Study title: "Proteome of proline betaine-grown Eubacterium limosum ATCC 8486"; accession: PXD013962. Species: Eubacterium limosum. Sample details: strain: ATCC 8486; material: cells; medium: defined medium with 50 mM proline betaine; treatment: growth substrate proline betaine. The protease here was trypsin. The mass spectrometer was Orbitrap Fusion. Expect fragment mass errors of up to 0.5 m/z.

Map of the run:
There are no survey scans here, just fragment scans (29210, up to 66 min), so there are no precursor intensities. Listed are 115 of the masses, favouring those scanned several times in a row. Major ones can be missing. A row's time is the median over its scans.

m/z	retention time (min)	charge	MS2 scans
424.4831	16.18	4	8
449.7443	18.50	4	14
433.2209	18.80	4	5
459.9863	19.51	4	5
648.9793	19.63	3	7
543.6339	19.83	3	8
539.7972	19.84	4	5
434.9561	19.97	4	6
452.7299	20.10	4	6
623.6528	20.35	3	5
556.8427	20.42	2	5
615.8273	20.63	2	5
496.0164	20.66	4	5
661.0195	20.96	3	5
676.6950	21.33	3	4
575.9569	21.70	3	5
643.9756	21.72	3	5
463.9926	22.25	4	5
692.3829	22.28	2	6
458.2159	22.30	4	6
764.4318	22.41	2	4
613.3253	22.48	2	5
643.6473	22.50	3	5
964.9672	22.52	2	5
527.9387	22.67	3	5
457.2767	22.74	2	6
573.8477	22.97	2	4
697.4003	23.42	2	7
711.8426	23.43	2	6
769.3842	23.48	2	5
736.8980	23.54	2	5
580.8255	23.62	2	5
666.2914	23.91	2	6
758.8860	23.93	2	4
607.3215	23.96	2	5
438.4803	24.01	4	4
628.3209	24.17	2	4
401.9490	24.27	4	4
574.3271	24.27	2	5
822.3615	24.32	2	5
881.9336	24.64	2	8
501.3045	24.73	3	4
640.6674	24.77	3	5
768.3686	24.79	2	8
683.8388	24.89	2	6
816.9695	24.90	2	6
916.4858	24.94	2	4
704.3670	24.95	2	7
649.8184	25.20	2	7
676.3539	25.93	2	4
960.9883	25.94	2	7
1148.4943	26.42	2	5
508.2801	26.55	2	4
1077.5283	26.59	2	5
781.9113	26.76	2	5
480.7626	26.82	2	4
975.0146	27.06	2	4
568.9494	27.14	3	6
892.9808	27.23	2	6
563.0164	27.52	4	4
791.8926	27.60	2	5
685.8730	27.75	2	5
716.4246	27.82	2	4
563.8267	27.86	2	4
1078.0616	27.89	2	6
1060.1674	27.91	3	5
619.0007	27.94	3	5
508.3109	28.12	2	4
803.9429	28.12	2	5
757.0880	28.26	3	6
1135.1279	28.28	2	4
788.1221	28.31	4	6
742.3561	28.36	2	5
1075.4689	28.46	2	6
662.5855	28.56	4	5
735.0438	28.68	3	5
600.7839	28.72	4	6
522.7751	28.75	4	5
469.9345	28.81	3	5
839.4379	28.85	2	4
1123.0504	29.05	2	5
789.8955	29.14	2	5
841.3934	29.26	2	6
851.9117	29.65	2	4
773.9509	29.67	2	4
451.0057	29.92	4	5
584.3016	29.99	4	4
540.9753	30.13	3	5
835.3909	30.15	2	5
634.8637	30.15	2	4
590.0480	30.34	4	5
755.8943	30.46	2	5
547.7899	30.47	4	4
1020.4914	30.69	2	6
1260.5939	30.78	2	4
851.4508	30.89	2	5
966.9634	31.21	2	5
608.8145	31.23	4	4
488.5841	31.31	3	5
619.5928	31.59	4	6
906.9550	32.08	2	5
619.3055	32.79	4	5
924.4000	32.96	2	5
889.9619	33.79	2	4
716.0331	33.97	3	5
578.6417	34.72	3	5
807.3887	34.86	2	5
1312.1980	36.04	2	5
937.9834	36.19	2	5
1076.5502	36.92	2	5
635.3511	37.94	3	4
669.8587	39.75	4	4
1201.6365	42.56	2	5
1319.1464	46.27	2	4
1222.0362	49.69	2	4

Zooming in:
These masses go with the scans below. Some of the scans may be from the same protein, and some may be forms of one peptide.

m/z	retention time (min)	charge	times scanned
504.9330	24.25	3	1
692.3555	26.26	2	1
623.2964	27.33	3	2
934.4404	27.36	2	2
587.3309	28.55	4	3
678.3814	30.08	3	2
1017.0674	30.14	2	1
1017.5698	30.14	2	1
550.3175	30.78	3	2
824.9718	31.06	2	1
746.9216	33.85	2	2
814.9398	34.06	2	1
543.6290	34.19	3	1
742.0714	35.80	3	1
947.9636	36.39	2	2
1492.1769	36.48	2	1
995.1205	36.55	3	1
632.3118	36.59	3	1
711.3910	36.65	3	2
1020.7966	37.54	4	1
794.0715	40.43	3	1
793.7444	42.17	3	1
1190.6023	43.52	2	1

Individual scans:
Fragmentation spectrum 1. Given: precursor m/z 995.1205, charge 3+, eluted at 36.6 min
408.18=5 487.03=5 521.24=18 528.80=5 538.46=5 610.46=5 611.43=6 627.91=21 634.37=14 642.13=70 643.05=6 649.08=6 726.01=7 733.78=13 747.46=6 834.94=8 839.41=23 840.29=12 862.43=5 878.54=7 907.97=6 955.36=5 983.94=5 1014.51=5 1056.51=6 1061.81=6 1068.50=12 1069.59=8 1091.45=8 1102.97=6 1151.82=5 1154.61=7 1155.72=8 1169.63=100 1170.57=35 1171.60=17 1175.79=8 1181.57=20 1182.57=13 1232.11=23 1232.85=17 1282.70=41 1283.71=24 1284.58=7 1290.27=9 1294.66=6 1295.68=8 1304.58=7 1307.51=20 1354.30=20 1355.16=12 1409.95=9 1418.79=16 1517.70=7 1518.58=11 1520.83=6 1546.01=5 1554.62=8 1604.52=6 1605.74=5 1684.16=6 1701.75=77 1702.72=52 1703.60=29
Sequence: IKDEYIDEYIPSPLSEDNDIIDEEE
P(correct): 0.99
Ions assigned:
521.24,y4+
634.37,y5+
747.46,y6+
862.43,y7+
1091.45,y9+
1307.51,y11+
1517.70,y13+
1701.75,y15+
1169.63,b9+
1282.70,b10+
642.13,b10++
733.78,b12++
839.41,b14++
1061.81,b18++
1175.79,b20++
1232.11,b21++
1354.30,b23++
1418.79,b24++
1409.95,b24-H2O++
1170.57,b9+ isotope
1283.71,b10+ isotope
1702.72,y15+ isotope

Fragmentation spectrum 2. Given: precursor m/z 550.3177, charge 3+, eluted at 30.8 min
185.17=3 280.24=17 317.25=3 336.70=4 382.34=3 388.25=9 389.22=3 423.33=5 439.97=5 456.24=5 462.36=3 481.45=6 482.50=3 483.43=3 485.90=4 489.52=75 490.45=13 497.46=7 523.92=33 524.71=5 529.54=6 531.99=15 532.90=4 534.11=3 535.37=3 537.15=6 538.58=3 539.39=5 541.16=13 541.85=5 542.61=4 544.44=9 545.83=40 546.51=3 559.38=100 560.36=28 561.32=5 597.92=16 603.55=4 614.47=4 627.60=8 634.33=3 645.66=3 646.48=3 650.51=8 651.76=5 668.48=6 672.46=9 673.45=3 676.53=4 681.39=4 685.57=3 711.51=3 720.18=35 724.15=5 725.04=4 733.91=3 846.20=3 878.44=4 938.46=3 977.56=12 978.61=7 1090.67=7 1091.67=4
Sequence: RGIEPPIDVLPSLSR
P(correct): 0.99
Ions assigned:
462.36,y4+
559.38,y5+
280.24,y5++
672.46,y6+
456.24,b4+
650.51,b6+
382.34,b7++
878.44,b8+
439.97,b8++
977.56,b9+
489.52,b9++
1090.67,b10+
545.83,b10++
535.37,b5-H2O+
544.44,precursor-H2O+++
560.36,y5+ isotope
673.45,y6+ isotope
978.61,b9+ isotope
1091.67,b10+ isotope

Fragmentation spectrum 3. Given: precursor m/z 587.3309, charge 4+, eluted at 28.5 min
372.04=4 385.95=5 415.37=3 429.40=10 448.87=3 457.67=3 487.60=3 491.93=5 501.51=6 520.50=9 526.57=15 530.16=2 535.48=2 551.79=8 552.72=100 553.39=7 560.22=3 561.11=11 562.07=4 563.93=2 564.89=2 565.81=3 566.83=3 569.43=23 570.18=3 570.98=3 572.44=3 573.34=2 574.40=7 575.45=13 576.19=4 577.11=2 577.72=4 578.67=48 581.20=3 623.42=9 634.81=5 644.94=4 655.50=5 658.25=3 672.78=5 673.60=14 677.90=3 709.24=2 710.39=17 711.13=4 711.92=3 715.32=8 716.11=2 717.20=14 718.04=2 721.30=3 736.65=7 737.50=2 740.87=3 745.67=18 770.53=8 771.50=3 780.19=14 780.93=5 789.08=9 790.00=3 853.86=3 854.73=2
Sequence: GQKLPVFSGSGLPHAQLAAQIAR
P(correct): 0.99
Ions assigned:
673.60,y13++
717.20,y14++
745.67,y15++
789.08,y16++
526.57,y16+++
575.45,y17+++
623.42,b6+
770.53,b7+
429.40,b8++
771.50,b7+ isotope

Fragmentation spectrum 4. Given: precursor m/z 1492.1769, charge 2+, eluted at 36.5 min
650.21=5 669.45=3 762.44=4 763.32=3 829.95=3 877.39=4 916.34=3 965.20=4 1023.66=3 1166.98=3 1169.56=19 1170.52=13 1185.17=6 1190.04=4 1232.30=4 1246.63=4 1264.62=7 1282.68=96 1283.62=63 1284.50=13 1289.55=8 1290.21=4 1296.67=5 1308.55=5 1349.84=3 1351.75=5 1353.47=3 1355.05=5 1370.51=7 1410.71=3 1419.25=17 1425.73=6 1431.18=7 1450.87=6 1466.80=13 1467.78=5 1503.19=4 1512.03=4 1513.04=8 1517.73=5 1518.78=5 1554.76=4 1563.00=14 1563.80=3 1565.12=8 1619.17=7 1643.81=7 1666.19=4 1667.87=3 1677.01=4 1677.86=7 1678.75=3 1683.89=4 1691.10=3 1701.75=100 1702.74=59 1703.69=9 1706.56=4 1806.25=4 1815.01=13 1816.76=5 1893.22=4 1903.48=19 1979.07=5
The same neutral mass as scan 1, at another charge and at about the same time. The peaks in common include that scan's b9+, b10+, y13+ and y15+.
Sequence: IKDEYIDEYIPSPLSEDNDIIDEEE
P(correct): 0.90
Ions assigned:
1517.73,y13+
1701.75,y15+
1815.01,y16+
762.44,b6+
877.39,b7+
1169.56,b9+
1282.68,b10+
1466.80,b12+
1563.80,b13+
1677.01,b14+
1289.55,y11-H2O+
1683.89,y15-H2O+
1264.62,b10-H2O+
1351.75,a11+
1170.52,b9+ isotope
1283.62,b10+ isotope
1467.78,b12+ isotope
1518.78,y13+ isotope
1702.74,y15+ isotope

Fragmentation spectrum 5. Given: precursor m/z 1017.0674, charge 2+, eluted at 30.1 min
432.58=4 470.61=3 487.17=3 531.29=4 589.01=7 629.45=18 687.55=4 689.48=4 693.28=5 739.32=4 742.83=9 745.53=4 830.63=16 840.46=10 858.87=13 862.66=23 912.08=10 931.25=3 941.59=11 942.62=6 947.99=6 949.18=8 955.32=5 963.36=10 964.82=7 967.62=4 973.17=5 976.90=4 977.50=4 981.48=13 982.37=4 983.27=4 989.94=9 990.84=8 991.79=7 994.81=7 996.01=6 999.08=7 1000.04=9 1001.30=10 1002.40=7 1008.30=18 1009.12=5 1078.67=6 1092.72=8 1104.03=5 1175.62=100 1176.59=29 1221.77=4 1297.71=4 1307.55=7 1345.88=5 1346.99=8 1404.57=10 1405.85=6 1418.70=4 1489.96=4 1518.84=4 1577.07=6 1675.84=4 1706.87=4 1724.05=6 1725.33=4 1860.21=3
Sequence: LPVFSGSGLPHAQLAAQIAR
P(correct): 0.99
Ions assigned:
629.45,y6+
742.83,y7+
941.59,y9+
1078.67,y10+
1175.62,y11+
1345.88,y13+
1489.96,y15+
1577.07,y16+
1724.05,y17+
862.66,y17++
912.08,y18++
1092.72,b11+
1404.57,b14+
1706.87,y17-NH3+
840.46,b9-H2O+
830.63,a9+
1518.84,a16+
1008.30,precursor-H2O++
942.62,y9+ isotope
1176.59,y11+ isotope

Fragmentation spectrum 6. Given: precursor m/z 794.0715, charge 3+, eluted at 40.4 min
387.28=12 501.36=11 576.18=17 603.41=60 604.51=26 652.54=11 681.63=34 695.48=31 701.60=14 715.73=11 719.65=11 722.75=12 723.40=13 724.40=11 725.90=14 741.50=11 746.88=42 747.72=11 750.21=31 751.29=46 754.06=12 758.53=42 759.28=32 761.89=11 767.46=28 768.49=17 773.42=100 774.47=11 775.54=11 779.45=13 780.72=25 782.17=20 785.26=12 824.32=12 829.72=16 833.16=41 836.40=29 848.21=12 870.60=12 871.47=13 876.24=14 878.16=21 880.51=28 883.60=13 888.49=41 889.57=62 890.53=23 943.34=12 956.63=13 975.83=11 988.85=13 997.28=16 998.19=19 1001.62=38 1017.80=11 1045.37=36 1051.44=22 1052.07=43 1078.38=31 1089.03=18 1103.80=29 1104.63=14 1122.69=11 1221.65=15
Sequence: DYPAEFIQTGVSAIDGLN(+0.98)TLVR
P(correct): 0.95
Ions assigned:
387.28,y3+
603.41,y5+
773.42,y7+
888.49,y8+
1001.62,y9+
501.36,y9++
829.72,y16++
576.18,b5+
723.40,b6+
836.40,b7+
1221.65,b11+
746.88,b14++
833.16,b16++
889.57,b17++
1103.80,b21++
871.47,y8-NH3+
681.63,b13-H2O++
880.51,b17-H2O++
604.51,y5+ isotope
774.47,y7+ isotope

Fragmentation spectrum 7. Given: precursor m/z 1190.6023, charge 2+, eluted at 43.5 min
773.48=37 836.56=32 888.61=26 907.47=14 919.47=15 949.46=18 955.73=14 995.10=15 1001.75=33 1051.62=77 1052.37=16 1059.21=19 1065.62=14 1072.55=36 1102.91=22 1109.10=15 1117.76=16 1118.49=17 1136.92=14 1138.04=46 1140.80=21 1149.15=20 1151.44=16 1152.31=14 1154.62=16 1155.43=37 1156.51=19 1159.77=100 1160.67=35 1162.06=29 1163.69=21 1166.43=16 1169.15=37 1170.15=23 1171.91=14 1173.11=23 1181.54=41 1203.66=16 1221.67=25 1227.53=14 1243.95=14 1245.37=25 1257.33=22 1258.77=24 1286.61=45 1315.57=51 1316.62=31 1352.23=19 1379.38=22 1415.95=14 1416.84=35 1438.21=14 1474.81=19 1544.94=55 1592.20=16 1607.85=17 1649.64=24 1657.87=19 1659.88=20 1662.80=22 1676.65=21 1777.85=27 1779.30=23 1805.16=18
The same neutral mass as scan 6, in a different charge state, but 3 min later. Shared peaks include scan 6's b7+, b11+, y7+, y8+ and y9+.
Sequence: DYPAEFIQTGVSAIDGLN(+0.98)TLVR
P(correct): 0.95
Ions assigned:
773.48,y7+
888.61,y8+
1001.75,y9+
1072.55,y10+
1159.77,y11+
1258.77,y12+
1315.57,y13+
1416.84,y14+
1544.94,y15+
1657.87,y16+
1805.16,y17+
1051.62,y20++
836.56,b7+
1065.62,b9+
1221.67,b11+
1607.85,b15+
1777.85,b17+
1203.66,b11-H2O+
1474.81,b14-H2O+
1181.54,precursor-H2O++
1160.67,y11+ isotope
1316.62,y13+ isotope

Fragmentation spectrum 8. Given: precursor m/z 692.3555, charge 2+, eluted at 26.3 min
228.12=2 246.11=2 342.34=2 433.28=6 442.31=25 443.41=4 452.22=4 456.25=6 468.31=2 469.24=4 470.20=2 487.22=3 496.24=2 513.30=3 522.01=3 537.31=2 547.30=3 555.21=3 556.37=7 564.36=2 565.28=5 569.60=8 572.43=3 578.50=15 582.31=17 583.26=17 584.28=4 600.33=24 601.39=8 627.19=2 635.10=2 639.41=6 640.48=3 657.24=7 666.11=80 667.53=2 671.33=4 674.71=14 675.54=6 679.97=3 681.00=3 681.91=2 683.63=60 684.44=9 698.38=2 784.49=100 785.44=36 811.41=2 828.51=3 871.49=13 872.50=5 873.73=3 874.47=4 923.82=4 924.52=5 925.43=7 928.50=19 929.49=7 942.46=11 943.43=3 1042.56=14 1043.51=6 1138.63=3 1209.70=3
Sequence: LDINGSPMNPVAR
P(correct): 0.99
Ions assigned:
246.11,y2+
442.31,y4+
556.37,y5+
784.49,y7+
871.49,y8+
928.50,y9+
1042.56,y10+
578.50,y11++
342.34,b3+
456.25,b4+
513.30,b5+
600.33,b6+
828.51,b8+
942.46,b9+
1209.70,b12+
228.12,y2-H2O+
569.60,y11-H2O++
496.24,b5-NH3+
582.31,b6-H2O+
811.41,b8-NH3+
924.52,b9-H2O+
925.43,b9-NH3+
683.63,precursor-H2O++
443.41,y4+ isotope
601.39,b6+ isotope
785.44,y7+ isotope
872.50,y8+ isotope
929.49,y9+ isotope
943.43,b9+ isotope
1043.51,y10+ isotope

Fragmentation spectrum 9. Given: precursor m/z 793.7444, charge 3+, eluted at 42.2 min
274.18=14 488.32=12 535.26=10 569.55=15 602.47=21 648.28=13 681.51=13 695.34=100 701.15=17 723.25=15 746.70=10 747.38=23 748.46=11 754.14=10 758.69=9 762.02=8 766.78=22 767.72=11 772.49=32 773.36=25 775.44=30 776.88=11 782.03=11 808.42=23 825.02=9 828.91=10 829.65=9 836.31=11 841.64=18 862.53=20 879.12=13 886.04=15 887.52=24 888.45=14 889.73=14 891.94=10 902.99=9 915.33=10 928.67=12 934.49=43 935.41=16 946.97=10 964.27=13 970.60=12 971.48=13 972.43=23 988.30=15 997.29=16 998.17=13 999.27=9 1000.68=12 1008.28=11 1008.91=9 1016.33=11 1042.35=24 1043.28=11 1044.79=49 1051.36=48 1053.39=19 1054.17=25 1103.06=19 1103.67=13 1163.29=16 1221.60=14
Relative to scan 7, the neutral mass is about 0.98 Da lighter. Recurring here: that scan's b7+, b11+ and y20++.
Sequence: DYPAEFIQTGVSAIDGLNTLVR
P(correct): 0.99
Ions assigned:
274.18,y2+
488.32,y4+
602.47,y5+
772.49,y7+
887.52,y8+
1000.68,y9+
828.91,y16++
902.99,y17++
1051.36,y20++
723.25,b6+
836.31,b7+
964.27,b8+
1221.60,b11+
889.73,b17++
997.29,b19++
1103.06,b21++
681.51,b13-H2O++
1044.79,b20-H2O++
695.34,a6+
888.45,y8+ isotope

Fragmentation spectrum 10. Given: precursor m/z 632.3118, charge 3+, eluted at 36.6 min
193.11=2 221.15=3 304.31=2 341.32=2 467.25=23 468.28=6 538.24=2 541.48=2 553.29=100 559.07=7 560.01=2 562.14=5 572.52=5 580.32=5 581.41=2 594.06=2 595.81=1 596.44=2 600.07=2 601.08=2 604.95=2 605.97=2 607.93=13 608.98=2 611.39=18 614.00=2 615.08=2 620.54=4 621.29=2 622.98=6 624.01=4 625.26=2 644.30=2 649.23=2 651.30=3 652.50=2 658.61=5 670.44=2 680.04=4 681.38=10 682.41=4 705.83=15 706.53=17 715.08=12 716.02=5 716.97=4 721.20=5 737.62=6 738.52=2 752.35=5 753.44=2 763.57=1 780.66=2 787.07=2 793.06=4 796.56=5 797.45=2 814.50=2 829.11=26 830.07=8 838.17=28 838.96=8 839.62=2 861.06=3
Sequence: GYPGYLYTDLATLYER
P(correct): 0.99
Ions assigned:
304.31,y2+
467.25,y3+
580.32,y4+
681.38,y5+
541.48,y9++
622.98,y10++
838.17,y14++
221.15,b2+
538.24,b5+
651.30,b6+
814.50,b7+
607.93,b11++
715.08,b13++
861.06,b15++
829.11,y14-H2O++
705.83,b13-H2O++
193.11,a2+
468.28,y3+ isotope
581.41,y4+ isotope
682.41,y5+ isotope

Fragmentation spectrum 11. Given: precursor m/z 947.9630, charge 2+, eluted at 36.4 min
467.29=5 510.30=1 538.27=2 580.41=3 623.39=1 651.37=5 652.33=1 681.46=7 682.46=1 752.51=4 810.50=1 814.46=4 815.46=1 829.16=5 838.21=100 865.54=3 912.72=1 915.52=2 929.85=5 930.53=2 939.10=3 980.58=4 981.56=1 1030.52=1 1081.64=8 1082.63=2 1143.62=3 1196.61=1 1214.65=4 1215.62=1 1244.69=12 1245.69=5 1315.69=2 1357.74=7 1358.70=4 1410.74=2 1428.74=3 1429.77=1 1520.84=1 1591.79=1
The same neutral mass as scan 10, in a different charge state and at about the same time. Recurring here: that scan's b5+, b6+, b7+, y3+, y4+, y5+ and y14++.
Sequence: GYPGYLYTDLATLYER
P(correct): 0.99
Ions assigned:
467.29,y3+
580.41,y4+
681.46,y5+
752.51,y6+
865.54,y7+
980.58,y8+
1081.64,y9+
1244.69,y10+
1357.74,y11+
838.21,y14++
538.27,b5+
651.37,b6+
814.46,b7+
915.52,b8+
1030.52,b9+
1143.62,b10+
1214.65,b11+
1315.69,b12+
1428.74,b13+
829.16,y14-H2O++
1196.61,b11-H2O+
1410.74,b13-H2O+
939.10,precursor-H2O++
652.33,b6+ isotope
682.46,y5+ isotope
815.46,b7+ isotope
981.56,y8+ isotope
1082.63,y9+ isotope
1215.62,b11+ isotope
1245.69,y10+ isotope
1358.70,y11+ isotope
1429.77,b13+ isotope

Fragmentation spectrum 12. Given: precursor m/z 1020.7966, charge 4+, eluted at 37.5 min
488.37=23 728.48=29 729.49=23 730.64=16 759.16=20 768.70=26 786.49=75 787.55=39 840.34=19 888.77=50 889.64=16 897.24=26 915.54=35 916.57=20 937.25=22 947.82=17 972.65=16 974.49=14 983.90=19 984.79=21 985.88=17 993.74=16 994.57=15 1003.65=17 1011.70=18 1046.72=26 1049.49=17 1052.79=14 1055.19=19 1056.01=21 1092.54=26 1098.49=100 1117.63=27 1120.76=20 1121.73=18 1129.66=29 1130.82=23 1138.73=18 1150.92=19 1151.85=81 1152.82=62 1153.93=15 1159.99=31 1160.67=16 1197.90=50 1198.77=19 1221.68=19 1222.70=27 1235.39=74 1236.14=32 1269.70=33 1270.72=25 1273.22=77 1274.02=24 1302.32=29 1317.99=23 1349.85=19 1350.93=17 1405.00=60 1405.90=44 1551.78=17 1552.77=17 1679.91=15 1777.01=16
Sequence: KGSITQIPILSMPEDDKTHPIPDLTGYITEGQIILSR at M+3
P(correct): 0.90
Ions assigned:
488.37,y4+
729.49,y6+
786.49,y7+
915.54,y8+
1129.66,y10+
1349.85,y12+
888.77,y16++
993.74,y18++
1405.00,y25++
1197.90,y32+++
728.48,b7+
1138.73,b11+
1269.70,b12+
1046.72,b19++
1151.85,b21++
1055.19,b29+++
1159.99,b32+++
1235.39,b34+++
1120.76,b11-H2O+
787.55,y7+ isotope
916.57,y8+ isotope
1130.82,y10+ isotope
1270.72,b12+ isotope
1350.93,y12+ isotope

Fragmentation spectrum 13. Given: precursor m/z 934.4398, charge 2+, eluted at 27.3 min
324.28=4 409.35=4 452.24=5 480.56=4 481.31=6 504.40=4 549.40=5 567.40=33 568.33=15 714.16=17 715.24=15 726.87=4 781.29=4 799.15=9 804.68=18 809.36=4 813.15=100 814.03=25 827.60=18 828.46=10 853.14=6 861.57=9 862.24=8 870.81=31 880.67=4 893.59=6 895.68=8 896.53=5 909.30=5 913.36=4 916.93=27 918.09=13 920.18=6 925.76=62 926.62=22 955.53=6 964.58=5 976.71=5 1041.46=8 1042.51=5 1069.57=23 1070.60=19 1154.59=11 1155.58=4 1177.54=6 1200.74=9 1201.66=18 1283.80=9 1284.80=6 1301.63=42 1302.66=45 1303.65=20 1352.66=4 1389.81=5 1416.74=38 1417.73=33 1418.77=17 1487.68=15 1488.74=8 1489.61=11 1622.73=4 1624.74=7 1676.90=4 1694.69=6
Sequence: KDHADTMNQLFSAYAR
P(correct): 0.99
Ions assigned:
409.35,y3+
714.16,y6+
827.60,y7+
955.53,y8+
1069.57,y9+
1200.74,y10+
1301.63,y11+
1416.74,y12+
1487.68,y13+
1624.74,y14+
813.15,y14++
870.81,y15++
452.24,b4+
799.15,b7+
913.36,b8+
1041.46,b9+
1154.59,b10+
1622.73,b14+
809.36,y7-H2O+
861.57,y15-H2O++
781.29,b7-H2O+
1676.90,b15-NH3+
567.40,y5+ or b5+
1283.80,b11-H2O+ or y11-H2O+
925.76,precursor-H2O++
828.46,y7+ isotope
1042.51,b9+ isotope
1070.60,y9+ isotope
1155.58,b10+ isotope
1417.73,y12+ isotope
1488.74,y13+ isotope

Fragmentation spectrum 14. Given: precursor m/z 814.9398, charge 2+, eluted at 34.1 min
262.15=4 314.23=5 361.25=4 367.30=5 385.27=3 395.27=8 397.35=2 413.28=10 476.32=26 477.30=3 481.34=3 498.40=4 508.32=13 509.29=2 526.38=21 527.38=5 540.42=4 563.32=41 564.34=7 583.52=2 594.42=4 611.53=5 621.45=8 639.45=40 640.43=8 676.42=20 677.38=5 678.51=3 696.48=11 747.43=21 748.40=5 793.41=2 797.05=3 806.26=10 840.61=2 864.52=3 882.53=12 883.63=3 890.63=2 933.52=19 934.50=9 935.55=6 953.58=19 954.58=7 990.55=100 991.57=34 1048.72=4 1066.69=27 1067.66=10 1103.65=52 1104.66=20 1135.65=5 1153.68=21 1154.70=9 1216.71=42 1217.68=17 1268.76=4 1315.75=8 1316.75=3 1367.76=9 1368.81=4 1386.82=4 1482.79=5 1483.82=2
Sequence: ELAVILGDAALSDVDK
P(correct): 0.99
Ions assigned:
262.15,y2+
361.25,y3+
476.32,y4+
563.32,y5+
676.42,y6+
747.43,y7+
933.52,y9+
990.55,y10+
1103.65,y11+
1216.71,y12+
1315.75,y13+
1386.82,y14+
314.23,b3+
413.28,b4+
526.38,b5+
639.45,b6+
696.48,b7+
882.53,b9+
953.58,b10+
1066.69,b11+
1153.68,b12+
1268.76,b13+
1367.76,b14+
1482.79,b15+
395.27,b4-H2O+
508.32,b5-H2O+
621.45,b6-H2O+
793.41,b8-H2O+
864.52,b9-H2O+
1048.72,b11-H2O+
1135.65,b12-H2O+
385.27,a4+
498.40,a5+
611.53,a6+
806.26,precursor-H2O++
477.30,y4+ isotope
509.29,b5-H2O+ isotope
527.38,b5+ isotope
564.34,y5+ isotope
640.43,b6+ isotope
677.38,y6+ isotope
748.40,y7+ isotope
883.63,b9+ isotope
934.50,y9+ isotope
954.58,b10+ isotope
991.57,y10+ isotope
1067.66,b11+ isotope
1104.66,y11+ isotope
1154.70,b12+ isotope
1217.68,y12+ isotope
1316.75,y13+ isotope
1483.82,b15+ isotope

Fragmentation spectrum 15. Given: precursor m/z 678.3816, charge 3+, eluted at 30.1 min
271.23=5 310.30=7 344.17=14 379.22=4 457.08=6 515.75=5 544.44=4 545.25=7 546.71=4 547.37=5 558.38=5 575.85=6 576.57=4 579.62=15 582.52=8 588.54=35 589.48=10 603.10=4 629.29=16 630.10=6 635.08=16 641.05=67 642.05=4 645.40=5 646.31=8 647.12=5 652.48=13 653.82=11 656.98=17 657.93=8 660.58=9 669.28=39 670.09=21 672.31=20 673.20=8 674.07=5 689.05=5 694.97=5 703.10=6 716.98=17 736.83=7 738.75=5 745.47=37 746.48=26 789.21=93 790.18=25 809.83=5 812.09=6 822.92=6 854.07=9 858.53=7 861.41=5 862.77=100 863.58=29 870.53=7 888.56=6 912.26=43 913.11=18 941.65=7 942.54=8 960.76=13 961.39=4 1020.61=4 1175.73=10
Same neutral mass as scan 5, in a different charge state and at about the same time. Recurring here: scan 5's y6+, y9+, y11+, y17++ and y18++.
Sequence: LPVFSGSGLPHAQLAAQIAR
P(correct): 0.99
Ions assigned:
558.38,y5+
629.29,y6+
870.53,y8+
941.65,y9+
1175.73,y11+
588.54,y11++
716.98,y14++
789.21,y16++
862.77,y17++
912.26,y18++
960.76,y19++
641.05,y19+++
310.30,b3+
544.44,b5+
858.53,b9+
582.52,b12++
646.31,b13++
703.10,b14++
738.75,b15++
745.47,b8+ or y15++
630.10,y6+ isotope

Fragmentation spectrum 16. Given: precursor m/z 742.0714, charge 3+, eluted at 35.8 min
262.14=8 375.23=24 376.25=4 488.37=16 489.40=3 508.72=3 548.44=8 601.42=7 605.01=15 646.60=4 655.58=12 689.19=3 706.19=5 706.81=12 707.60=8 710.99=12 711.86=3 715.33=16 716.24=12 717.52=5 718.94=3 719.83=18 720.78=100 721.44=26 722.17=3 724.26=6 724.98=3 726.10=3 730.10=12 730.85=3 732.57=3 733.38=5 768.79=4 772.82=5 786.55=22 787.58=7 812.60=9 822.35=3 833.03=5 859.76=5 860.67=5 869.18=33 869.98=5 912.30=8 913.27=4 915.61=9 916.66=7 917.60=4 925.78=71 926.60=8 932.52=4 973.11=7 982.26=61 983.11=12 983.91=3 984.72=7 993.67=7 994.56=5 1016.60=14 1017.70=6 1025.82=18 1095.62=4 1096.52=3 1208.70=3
Sequence: THPIPDLTGYITEGQIILSR
P(correct): 0.99
Ions assigned:
262.14,y2+
375.23,y3+
488.37,y4+
601.42,y5+
786.55,y7+
915.61,y8+
1016.60,y9+
993.67,y18++
932.52,b9+
1095.62,b10+
548.44,b10++
1208.70,b11+
605.01,b11++
655.58,b12++
719.83,b13++
812.60,b15++
869.18,b16++
925.78,b17++
982.26,b18++
1025.82,b19++
710.99,b13-H2O++
376.25,y3+ isotope
489.40,y4+ isotope
787.58,y7+ isotope
916.66,y8+ isotope
1017.70,y9+ isotope
1096.52,b10+ isotope

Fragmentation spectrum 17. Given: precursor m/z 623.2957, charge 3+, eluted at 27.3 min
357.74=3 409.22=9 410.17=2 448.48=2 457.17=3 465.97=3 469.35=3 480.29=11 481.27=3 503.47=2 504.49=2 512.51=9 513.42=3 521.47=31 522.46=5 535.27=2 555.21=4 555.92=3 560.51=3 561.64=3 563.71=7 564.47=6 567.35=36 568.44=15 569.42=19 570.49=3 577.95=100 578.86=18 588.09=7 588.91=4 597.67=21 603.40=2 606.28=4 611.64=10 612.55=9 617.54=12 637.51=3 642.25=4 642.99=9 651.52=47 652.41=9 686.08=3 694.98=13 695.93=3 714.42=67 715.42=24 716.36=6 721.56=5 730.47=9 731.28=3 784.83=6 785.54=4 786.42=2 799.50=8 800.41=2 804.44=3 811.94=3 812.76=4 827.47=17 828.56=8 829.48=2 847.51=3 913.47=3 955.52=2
Same neutral mass as scan 13, in a different charge state and at about the same time. Shared peaks include that scan's b7+, b8+, y3+, y6+, y7+ and y8+.
Sequence: KDHADTMNQLFSAYAR
P(correct): 0.99
Ions assigned:
409.22,y3+
480.29,y4+
714.42,y6+
827.47,y7+
955.52,y8+
799.50,b7+
913.47,b8+
521.47,b9++
577.95,b10++
694.98,b12++
730.47,b13++
811.94,b14++
847.51,b15++
512.51,b9-H2O++
567.35,y5+ or b5+
651.52,y11++ or b11++
617.54,precursor-H2O+++
410.17,y3+ isotope
481.27,y4+ isotope
715.42,y6+ isotope
800.41,b7+ isotope
828.56,y7+ isotope

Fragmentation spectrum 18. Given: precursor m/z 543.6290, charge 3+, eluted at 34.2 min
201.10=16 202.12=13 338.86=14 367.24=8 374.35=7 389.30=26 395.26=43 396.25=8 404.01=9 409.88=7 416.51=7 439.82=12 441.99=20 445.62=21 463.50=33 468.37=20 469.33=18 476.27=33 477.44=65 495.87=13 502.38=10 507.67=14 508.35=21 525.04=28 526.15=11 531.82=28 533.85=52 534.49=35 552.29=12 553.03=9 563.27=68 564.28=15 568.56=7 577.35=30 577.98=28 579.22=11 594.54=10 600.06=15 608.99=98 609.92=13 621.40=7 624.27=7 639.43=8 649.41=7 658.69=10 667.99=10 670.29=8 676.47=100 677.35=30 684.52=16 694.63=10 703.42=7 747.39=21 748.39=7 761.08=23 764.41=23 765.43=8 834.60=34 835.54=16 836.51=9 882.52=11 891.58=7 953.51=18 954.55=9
The same neutral mass as scan 14, in a different charge state and at about the same time. Shared peaks include scan 14's b6+, b9+, b10+, y4+, y5+, y6+ and y7+.
Sequence: ELAVILGDAALSDVDK
P(correct): 0.99
Ions assigned:
476.27,y4+
563.27,y5+
676.47,y6+
338.86,y6++
747.39,y7+
374.35,y7++
409.88,y8++
495.87,y10++
552.29,y11++
608.99,y12++
658.69,y13++
639.43,b6+
882.52,b9+
441.99,b9++
953.51,b10+
477.44,b10++
533.85,b11++
577.35,b12++
684.52,b14++
649.41,y13-H2O++
395.26,b4-H2O+
508.35,b5-H2O+
621.40,b6-H2O+
468.37,b10-H2O++
525.04,b11-H2O++
568.56,b12-H2O++
396.25,b4-H2O+ isotope
564.28,y5+ isotope
677.35,y6+ isotope
748.39,y7+ isotope
954.55,b10+ isotope

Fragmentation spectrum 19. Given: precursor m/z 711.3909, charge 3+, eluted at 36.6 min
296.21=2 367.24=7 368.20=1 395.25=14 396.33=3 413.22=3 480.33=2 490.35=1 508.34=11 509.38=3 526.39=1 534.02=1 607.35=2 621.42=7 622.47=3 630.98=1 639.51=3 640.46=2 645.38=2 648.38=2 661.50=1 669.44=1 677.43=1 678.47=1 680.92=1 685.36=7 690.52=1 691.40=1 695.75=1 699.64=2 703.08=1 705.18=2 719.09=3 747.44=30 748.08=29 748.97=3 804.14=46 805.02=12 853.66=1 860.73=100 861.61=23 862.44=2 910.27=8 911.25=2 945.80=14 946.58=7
Relative to scan 18, this peptide measures about 503.29 Da heavier. The peaks in common include that scan's b6+. Shifted by that mass, divided by the ion's charge: scan 18's y11++ to 804.14 (y15++ here), y12++ to 860.73 (y16++ here), y13++ to 910.27 (y17++ here).
Sequence: ELAVILGDAALSDVDKIYAR
P(correct): 0.99
Ions assigned:
719.09,y13++
804.14,y15++
860.73,y16++
910.27,y17++
607.35,y17+++
945.80,y18++
413.22,b4+
639.51,b6+
395.25,b4-H2O+
508.34,b5-H2O+
621.42,b6-H2O+
747.44,y14++ or y6-H2O+
396.33,b4-H2O+ isotope
509.38,b5-H2O+ isotope
622.47,b6-H2O+ isotope
640.46,b6+ isotope

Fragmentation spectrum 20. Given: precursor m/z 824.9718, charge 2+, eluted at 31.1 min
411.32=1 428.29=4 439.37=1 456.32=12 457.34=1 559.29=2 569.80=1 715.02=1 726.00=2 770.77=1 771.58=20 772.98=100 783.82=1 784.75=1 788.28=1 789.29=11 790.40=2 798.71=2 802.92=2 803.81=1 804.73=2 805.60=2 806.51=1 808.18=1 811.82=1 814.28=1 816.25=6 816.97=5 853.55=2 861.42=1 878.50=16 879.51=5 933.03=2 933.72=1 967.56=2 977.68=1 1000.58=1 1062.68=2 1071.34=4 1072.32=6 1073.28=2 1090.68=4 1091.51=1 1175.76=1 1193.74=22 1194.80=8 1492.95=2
The same neutral mass as scan 2, at another charge and at about the same time. Recurring here: scan 2's b4+, b8+ and b10+.
Sequence: RGIEPPIDVLPSLSR
P(correct): 0.90
Ions assigned:
771.58,y7+
1193.74,y11+
1492.95,y14+
456.32,b4+
878.50,b8+
1090.68,b10+
428.29,a4+
816.25,precursor-H2O++
457.34,b4+ isotope
879.51,b8+ isotope
1091.51,b10+ isotope
1194.80,y11+ isotope

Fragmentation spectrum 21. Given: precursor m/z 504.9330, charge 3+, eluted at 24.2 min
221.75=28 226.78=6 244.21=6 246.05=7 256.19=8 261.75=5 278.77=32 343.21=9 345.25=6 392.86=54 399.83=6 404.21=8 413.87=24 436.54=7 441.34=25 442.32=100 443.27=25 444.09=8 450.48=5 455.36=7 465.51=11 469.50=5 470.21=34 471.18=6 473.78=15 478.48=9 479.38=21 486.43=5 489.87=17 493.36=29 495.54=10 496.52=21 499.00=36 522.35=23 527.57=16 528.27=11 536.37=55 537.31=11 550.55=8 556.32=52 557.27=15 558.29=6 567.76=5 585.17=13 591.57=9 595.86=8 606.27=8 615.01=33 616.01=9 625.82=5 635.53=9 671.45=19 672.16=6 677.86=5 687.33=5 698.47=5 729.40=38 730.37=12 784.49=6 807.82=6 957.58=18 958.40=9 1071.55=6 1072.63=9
Compared with scan 8, this peptide measures about 129.08 Da heavier. Recurring here: scan 8's y2+, y4+, y5+ and y7+. Shifted by that mass: scan 8's b6+ to 729.40 (b7+ here), b8+ to 957.58 (b9+ here), b9+ to 1071.55 (b10+ here).
Sequence: KLDIN(+0.98)GSPMNPVAR
P(correct): 0.95
Ions assigned:
246.05,y2+
345.25,y3+
442.32,y4+
221.75,y4++
556.32,y5+
278.77,y5++
687.33,y6+
784.49,y7+
392.86,y7++
436.54,y8++
522.35,y10++
470.21,b4+
729.40,b7+
413.87,b8++
957.58,b9+
479.38,b9++
1071.55,b10+
536.37,b10++
585.17,b11++ or b5+
499.00,precursor-H2O+++
443.27,y4+ isotope
471.18,b4+ isotope
557.27,y5+ isotope
730.37,b7+ isotope
958.40,b9+ isotope

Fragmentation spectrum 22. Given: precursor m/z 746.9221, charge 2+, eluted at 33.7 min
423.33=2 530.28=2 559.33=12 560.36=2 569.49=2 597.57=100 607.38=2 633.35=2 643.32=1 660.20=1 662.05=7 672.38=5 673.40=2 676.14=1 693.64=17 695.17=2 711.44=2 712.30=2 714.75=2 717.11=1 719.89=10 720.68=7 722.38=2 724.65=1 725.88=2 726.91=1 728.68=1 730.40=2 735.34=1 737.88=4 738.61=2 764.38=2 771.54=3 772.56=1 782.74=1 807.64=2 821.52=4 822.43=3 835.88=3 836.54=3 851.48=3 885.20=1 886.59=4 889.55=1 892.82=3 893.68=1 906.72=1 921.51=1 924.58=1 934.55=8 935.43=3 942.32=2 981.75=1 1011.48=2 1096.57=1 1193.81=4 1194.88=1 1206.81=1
Compared with scan 20, the neutral mass is about 156.10 Da lighter. Shared peaks include scan 20's y7+ and y11+. Shifted by that mass: scan 20's b10+ to 934.55 (b9+ here).
Sequence: GIEPPIDVLPSLSR
P(correct): 0.99
Ions assigned:
559.33,y5+
672.38,y6+
771.54,y7+
886.59,y8+
1193.81,y11+
597.57,y11++
662.05,y12++
821.52,b8+
934.55,b9+
560.36,y5+ isotope
673.40,y6+ isotope
772.56,y7+ isotope
822.43,b8+ isotope
935.43,b9+ isotope
1194.88,y11+ isotope

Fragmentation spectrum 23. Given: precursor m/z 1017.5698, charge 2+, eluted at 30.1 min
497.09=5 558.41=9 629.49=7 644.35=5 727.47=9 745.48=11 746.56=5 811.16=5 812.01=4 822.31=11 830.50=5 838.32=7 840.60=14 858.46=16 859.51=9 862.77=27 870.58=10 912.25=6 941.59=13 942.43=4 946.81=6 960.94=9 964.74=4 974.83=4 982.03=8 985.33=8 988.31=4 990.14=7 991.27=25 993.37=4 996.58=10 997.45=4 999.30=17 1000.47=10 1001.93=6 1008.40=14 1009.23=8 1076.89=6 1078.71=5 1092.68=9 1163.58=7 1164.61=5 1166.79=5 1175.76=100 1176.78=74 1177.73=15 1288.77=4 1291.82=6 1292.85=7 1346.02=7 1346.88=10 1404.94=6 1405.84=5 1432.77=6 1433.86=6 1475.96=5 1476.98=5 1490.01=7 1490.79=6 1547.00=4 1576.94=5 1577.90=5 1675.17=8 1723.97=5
Sequence: LPVFSGSGLPHAQLAAQIAR at M+1
P(correct): 0.99
Ions assigned:
558.41,y5+
629.49,y6+
870.58,y8+
941.59,y9+
1078.71,y10+
1175.76,y11+
1288.77,y12+
1490.01,y15+
1576.94,y16+
1723.97,y17+
862.77,y17++
912.25,y18++
960.94,y19++
745.48,b8+
858.46,b9+
1092.68,b11+
1163.58,b12+
1291.82,b13+
1404.94,b14+
1475.96,b15+
1547.00,b16+
727.47,b8-H2O+
840.60,b9-H2O+
830.50,a9+
1008.40,precursor-H2O++
746.56,b8+ isotope
859.51,b9+ isotope
942.43,y9+ isotope
1164.61,b12+ isotope
1176.78,y11+ isotope
1405.84,b14+ isotope
1476.98,b15+ isotope
1577.90,y16+ isotope

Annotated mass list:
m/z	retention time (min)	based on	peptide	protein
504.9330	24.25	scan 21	KLDIN(+0.98)GSPMNPVAR	atpB
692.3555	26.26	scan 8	LDINGSPMNPVAR	atpB
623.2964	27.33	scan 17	KDHADTMNQLFSAYAR	atpB
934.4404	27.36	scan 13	KDHADTMNQLFSAYAR	atpB
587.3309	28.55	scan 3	GQKLPVFSGSGLPHAQLAAQIAR	atpB
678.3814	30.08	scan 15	LPVFSGSGLPHAQLAAQIAR	atpB
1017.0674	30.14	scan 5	LPVFSGSGLPHAQLAAQIAR	atpB
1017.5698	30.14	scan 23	LPVFSGSGLPHAQLAAQIAR at M+1	atpB
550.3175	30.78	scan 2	RGIEPPIDVLPSLSR	atpB
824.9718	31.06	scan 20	RGIEPPIDVLPSLSR	atpB
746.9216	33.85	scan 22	GIEPPIDVLPSLSR	atpB
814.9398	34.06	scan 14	ELAVILGDAALSDVDK	atpB
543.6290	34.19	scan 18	ELAVILGDAALSDVDK	atpB
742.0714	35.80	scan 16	THPIPDLTGYITEGQIILSR	atpB
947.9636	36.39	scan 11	GYPGYLYTDLATLYER	atpB
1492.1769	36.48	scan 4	IKDEYIDEYIPSPLSEDNDIIDEEE	atpB
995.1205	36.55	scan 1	IKDEYIDEYIPSPLSEDNDIIDEEE	atpB
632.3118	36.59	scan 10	GYPGYLYTDLATLYER	atpB
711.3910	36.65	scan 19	ELAVILGDAALSDVDKIYAR	atpB
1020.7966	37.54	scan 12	KGSITQIPILSMPEDDKTHPIPDLTGYITEGQIILSR at M+3	atpB
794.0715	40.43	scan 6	DYPAEFIQTGVSAIDGLN(+0.98)TLVR	atpB
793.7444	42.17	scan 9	DYPAEFIQTGVSAIDGLNTLVR	atpB
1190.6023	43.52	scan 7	DYPAEFIQTGVSAIDGLN(+0.98)TLVR	atpB

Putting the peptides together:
- Scans 1, 2, 3, 4, 5, 6, 7, 8, 9, 10, 11, 12, 13, 14, 15, 16, 17, 18, 19, 20, 21, 22 and 23: 14 peptides of V-type ATP synthase beta chain (atpB, A0AAC9QWZ0). These scans cover residues 108-166, 272-287, 295-331, 336-350, 363-378, 384-403 and 445-469 of its 469 residues.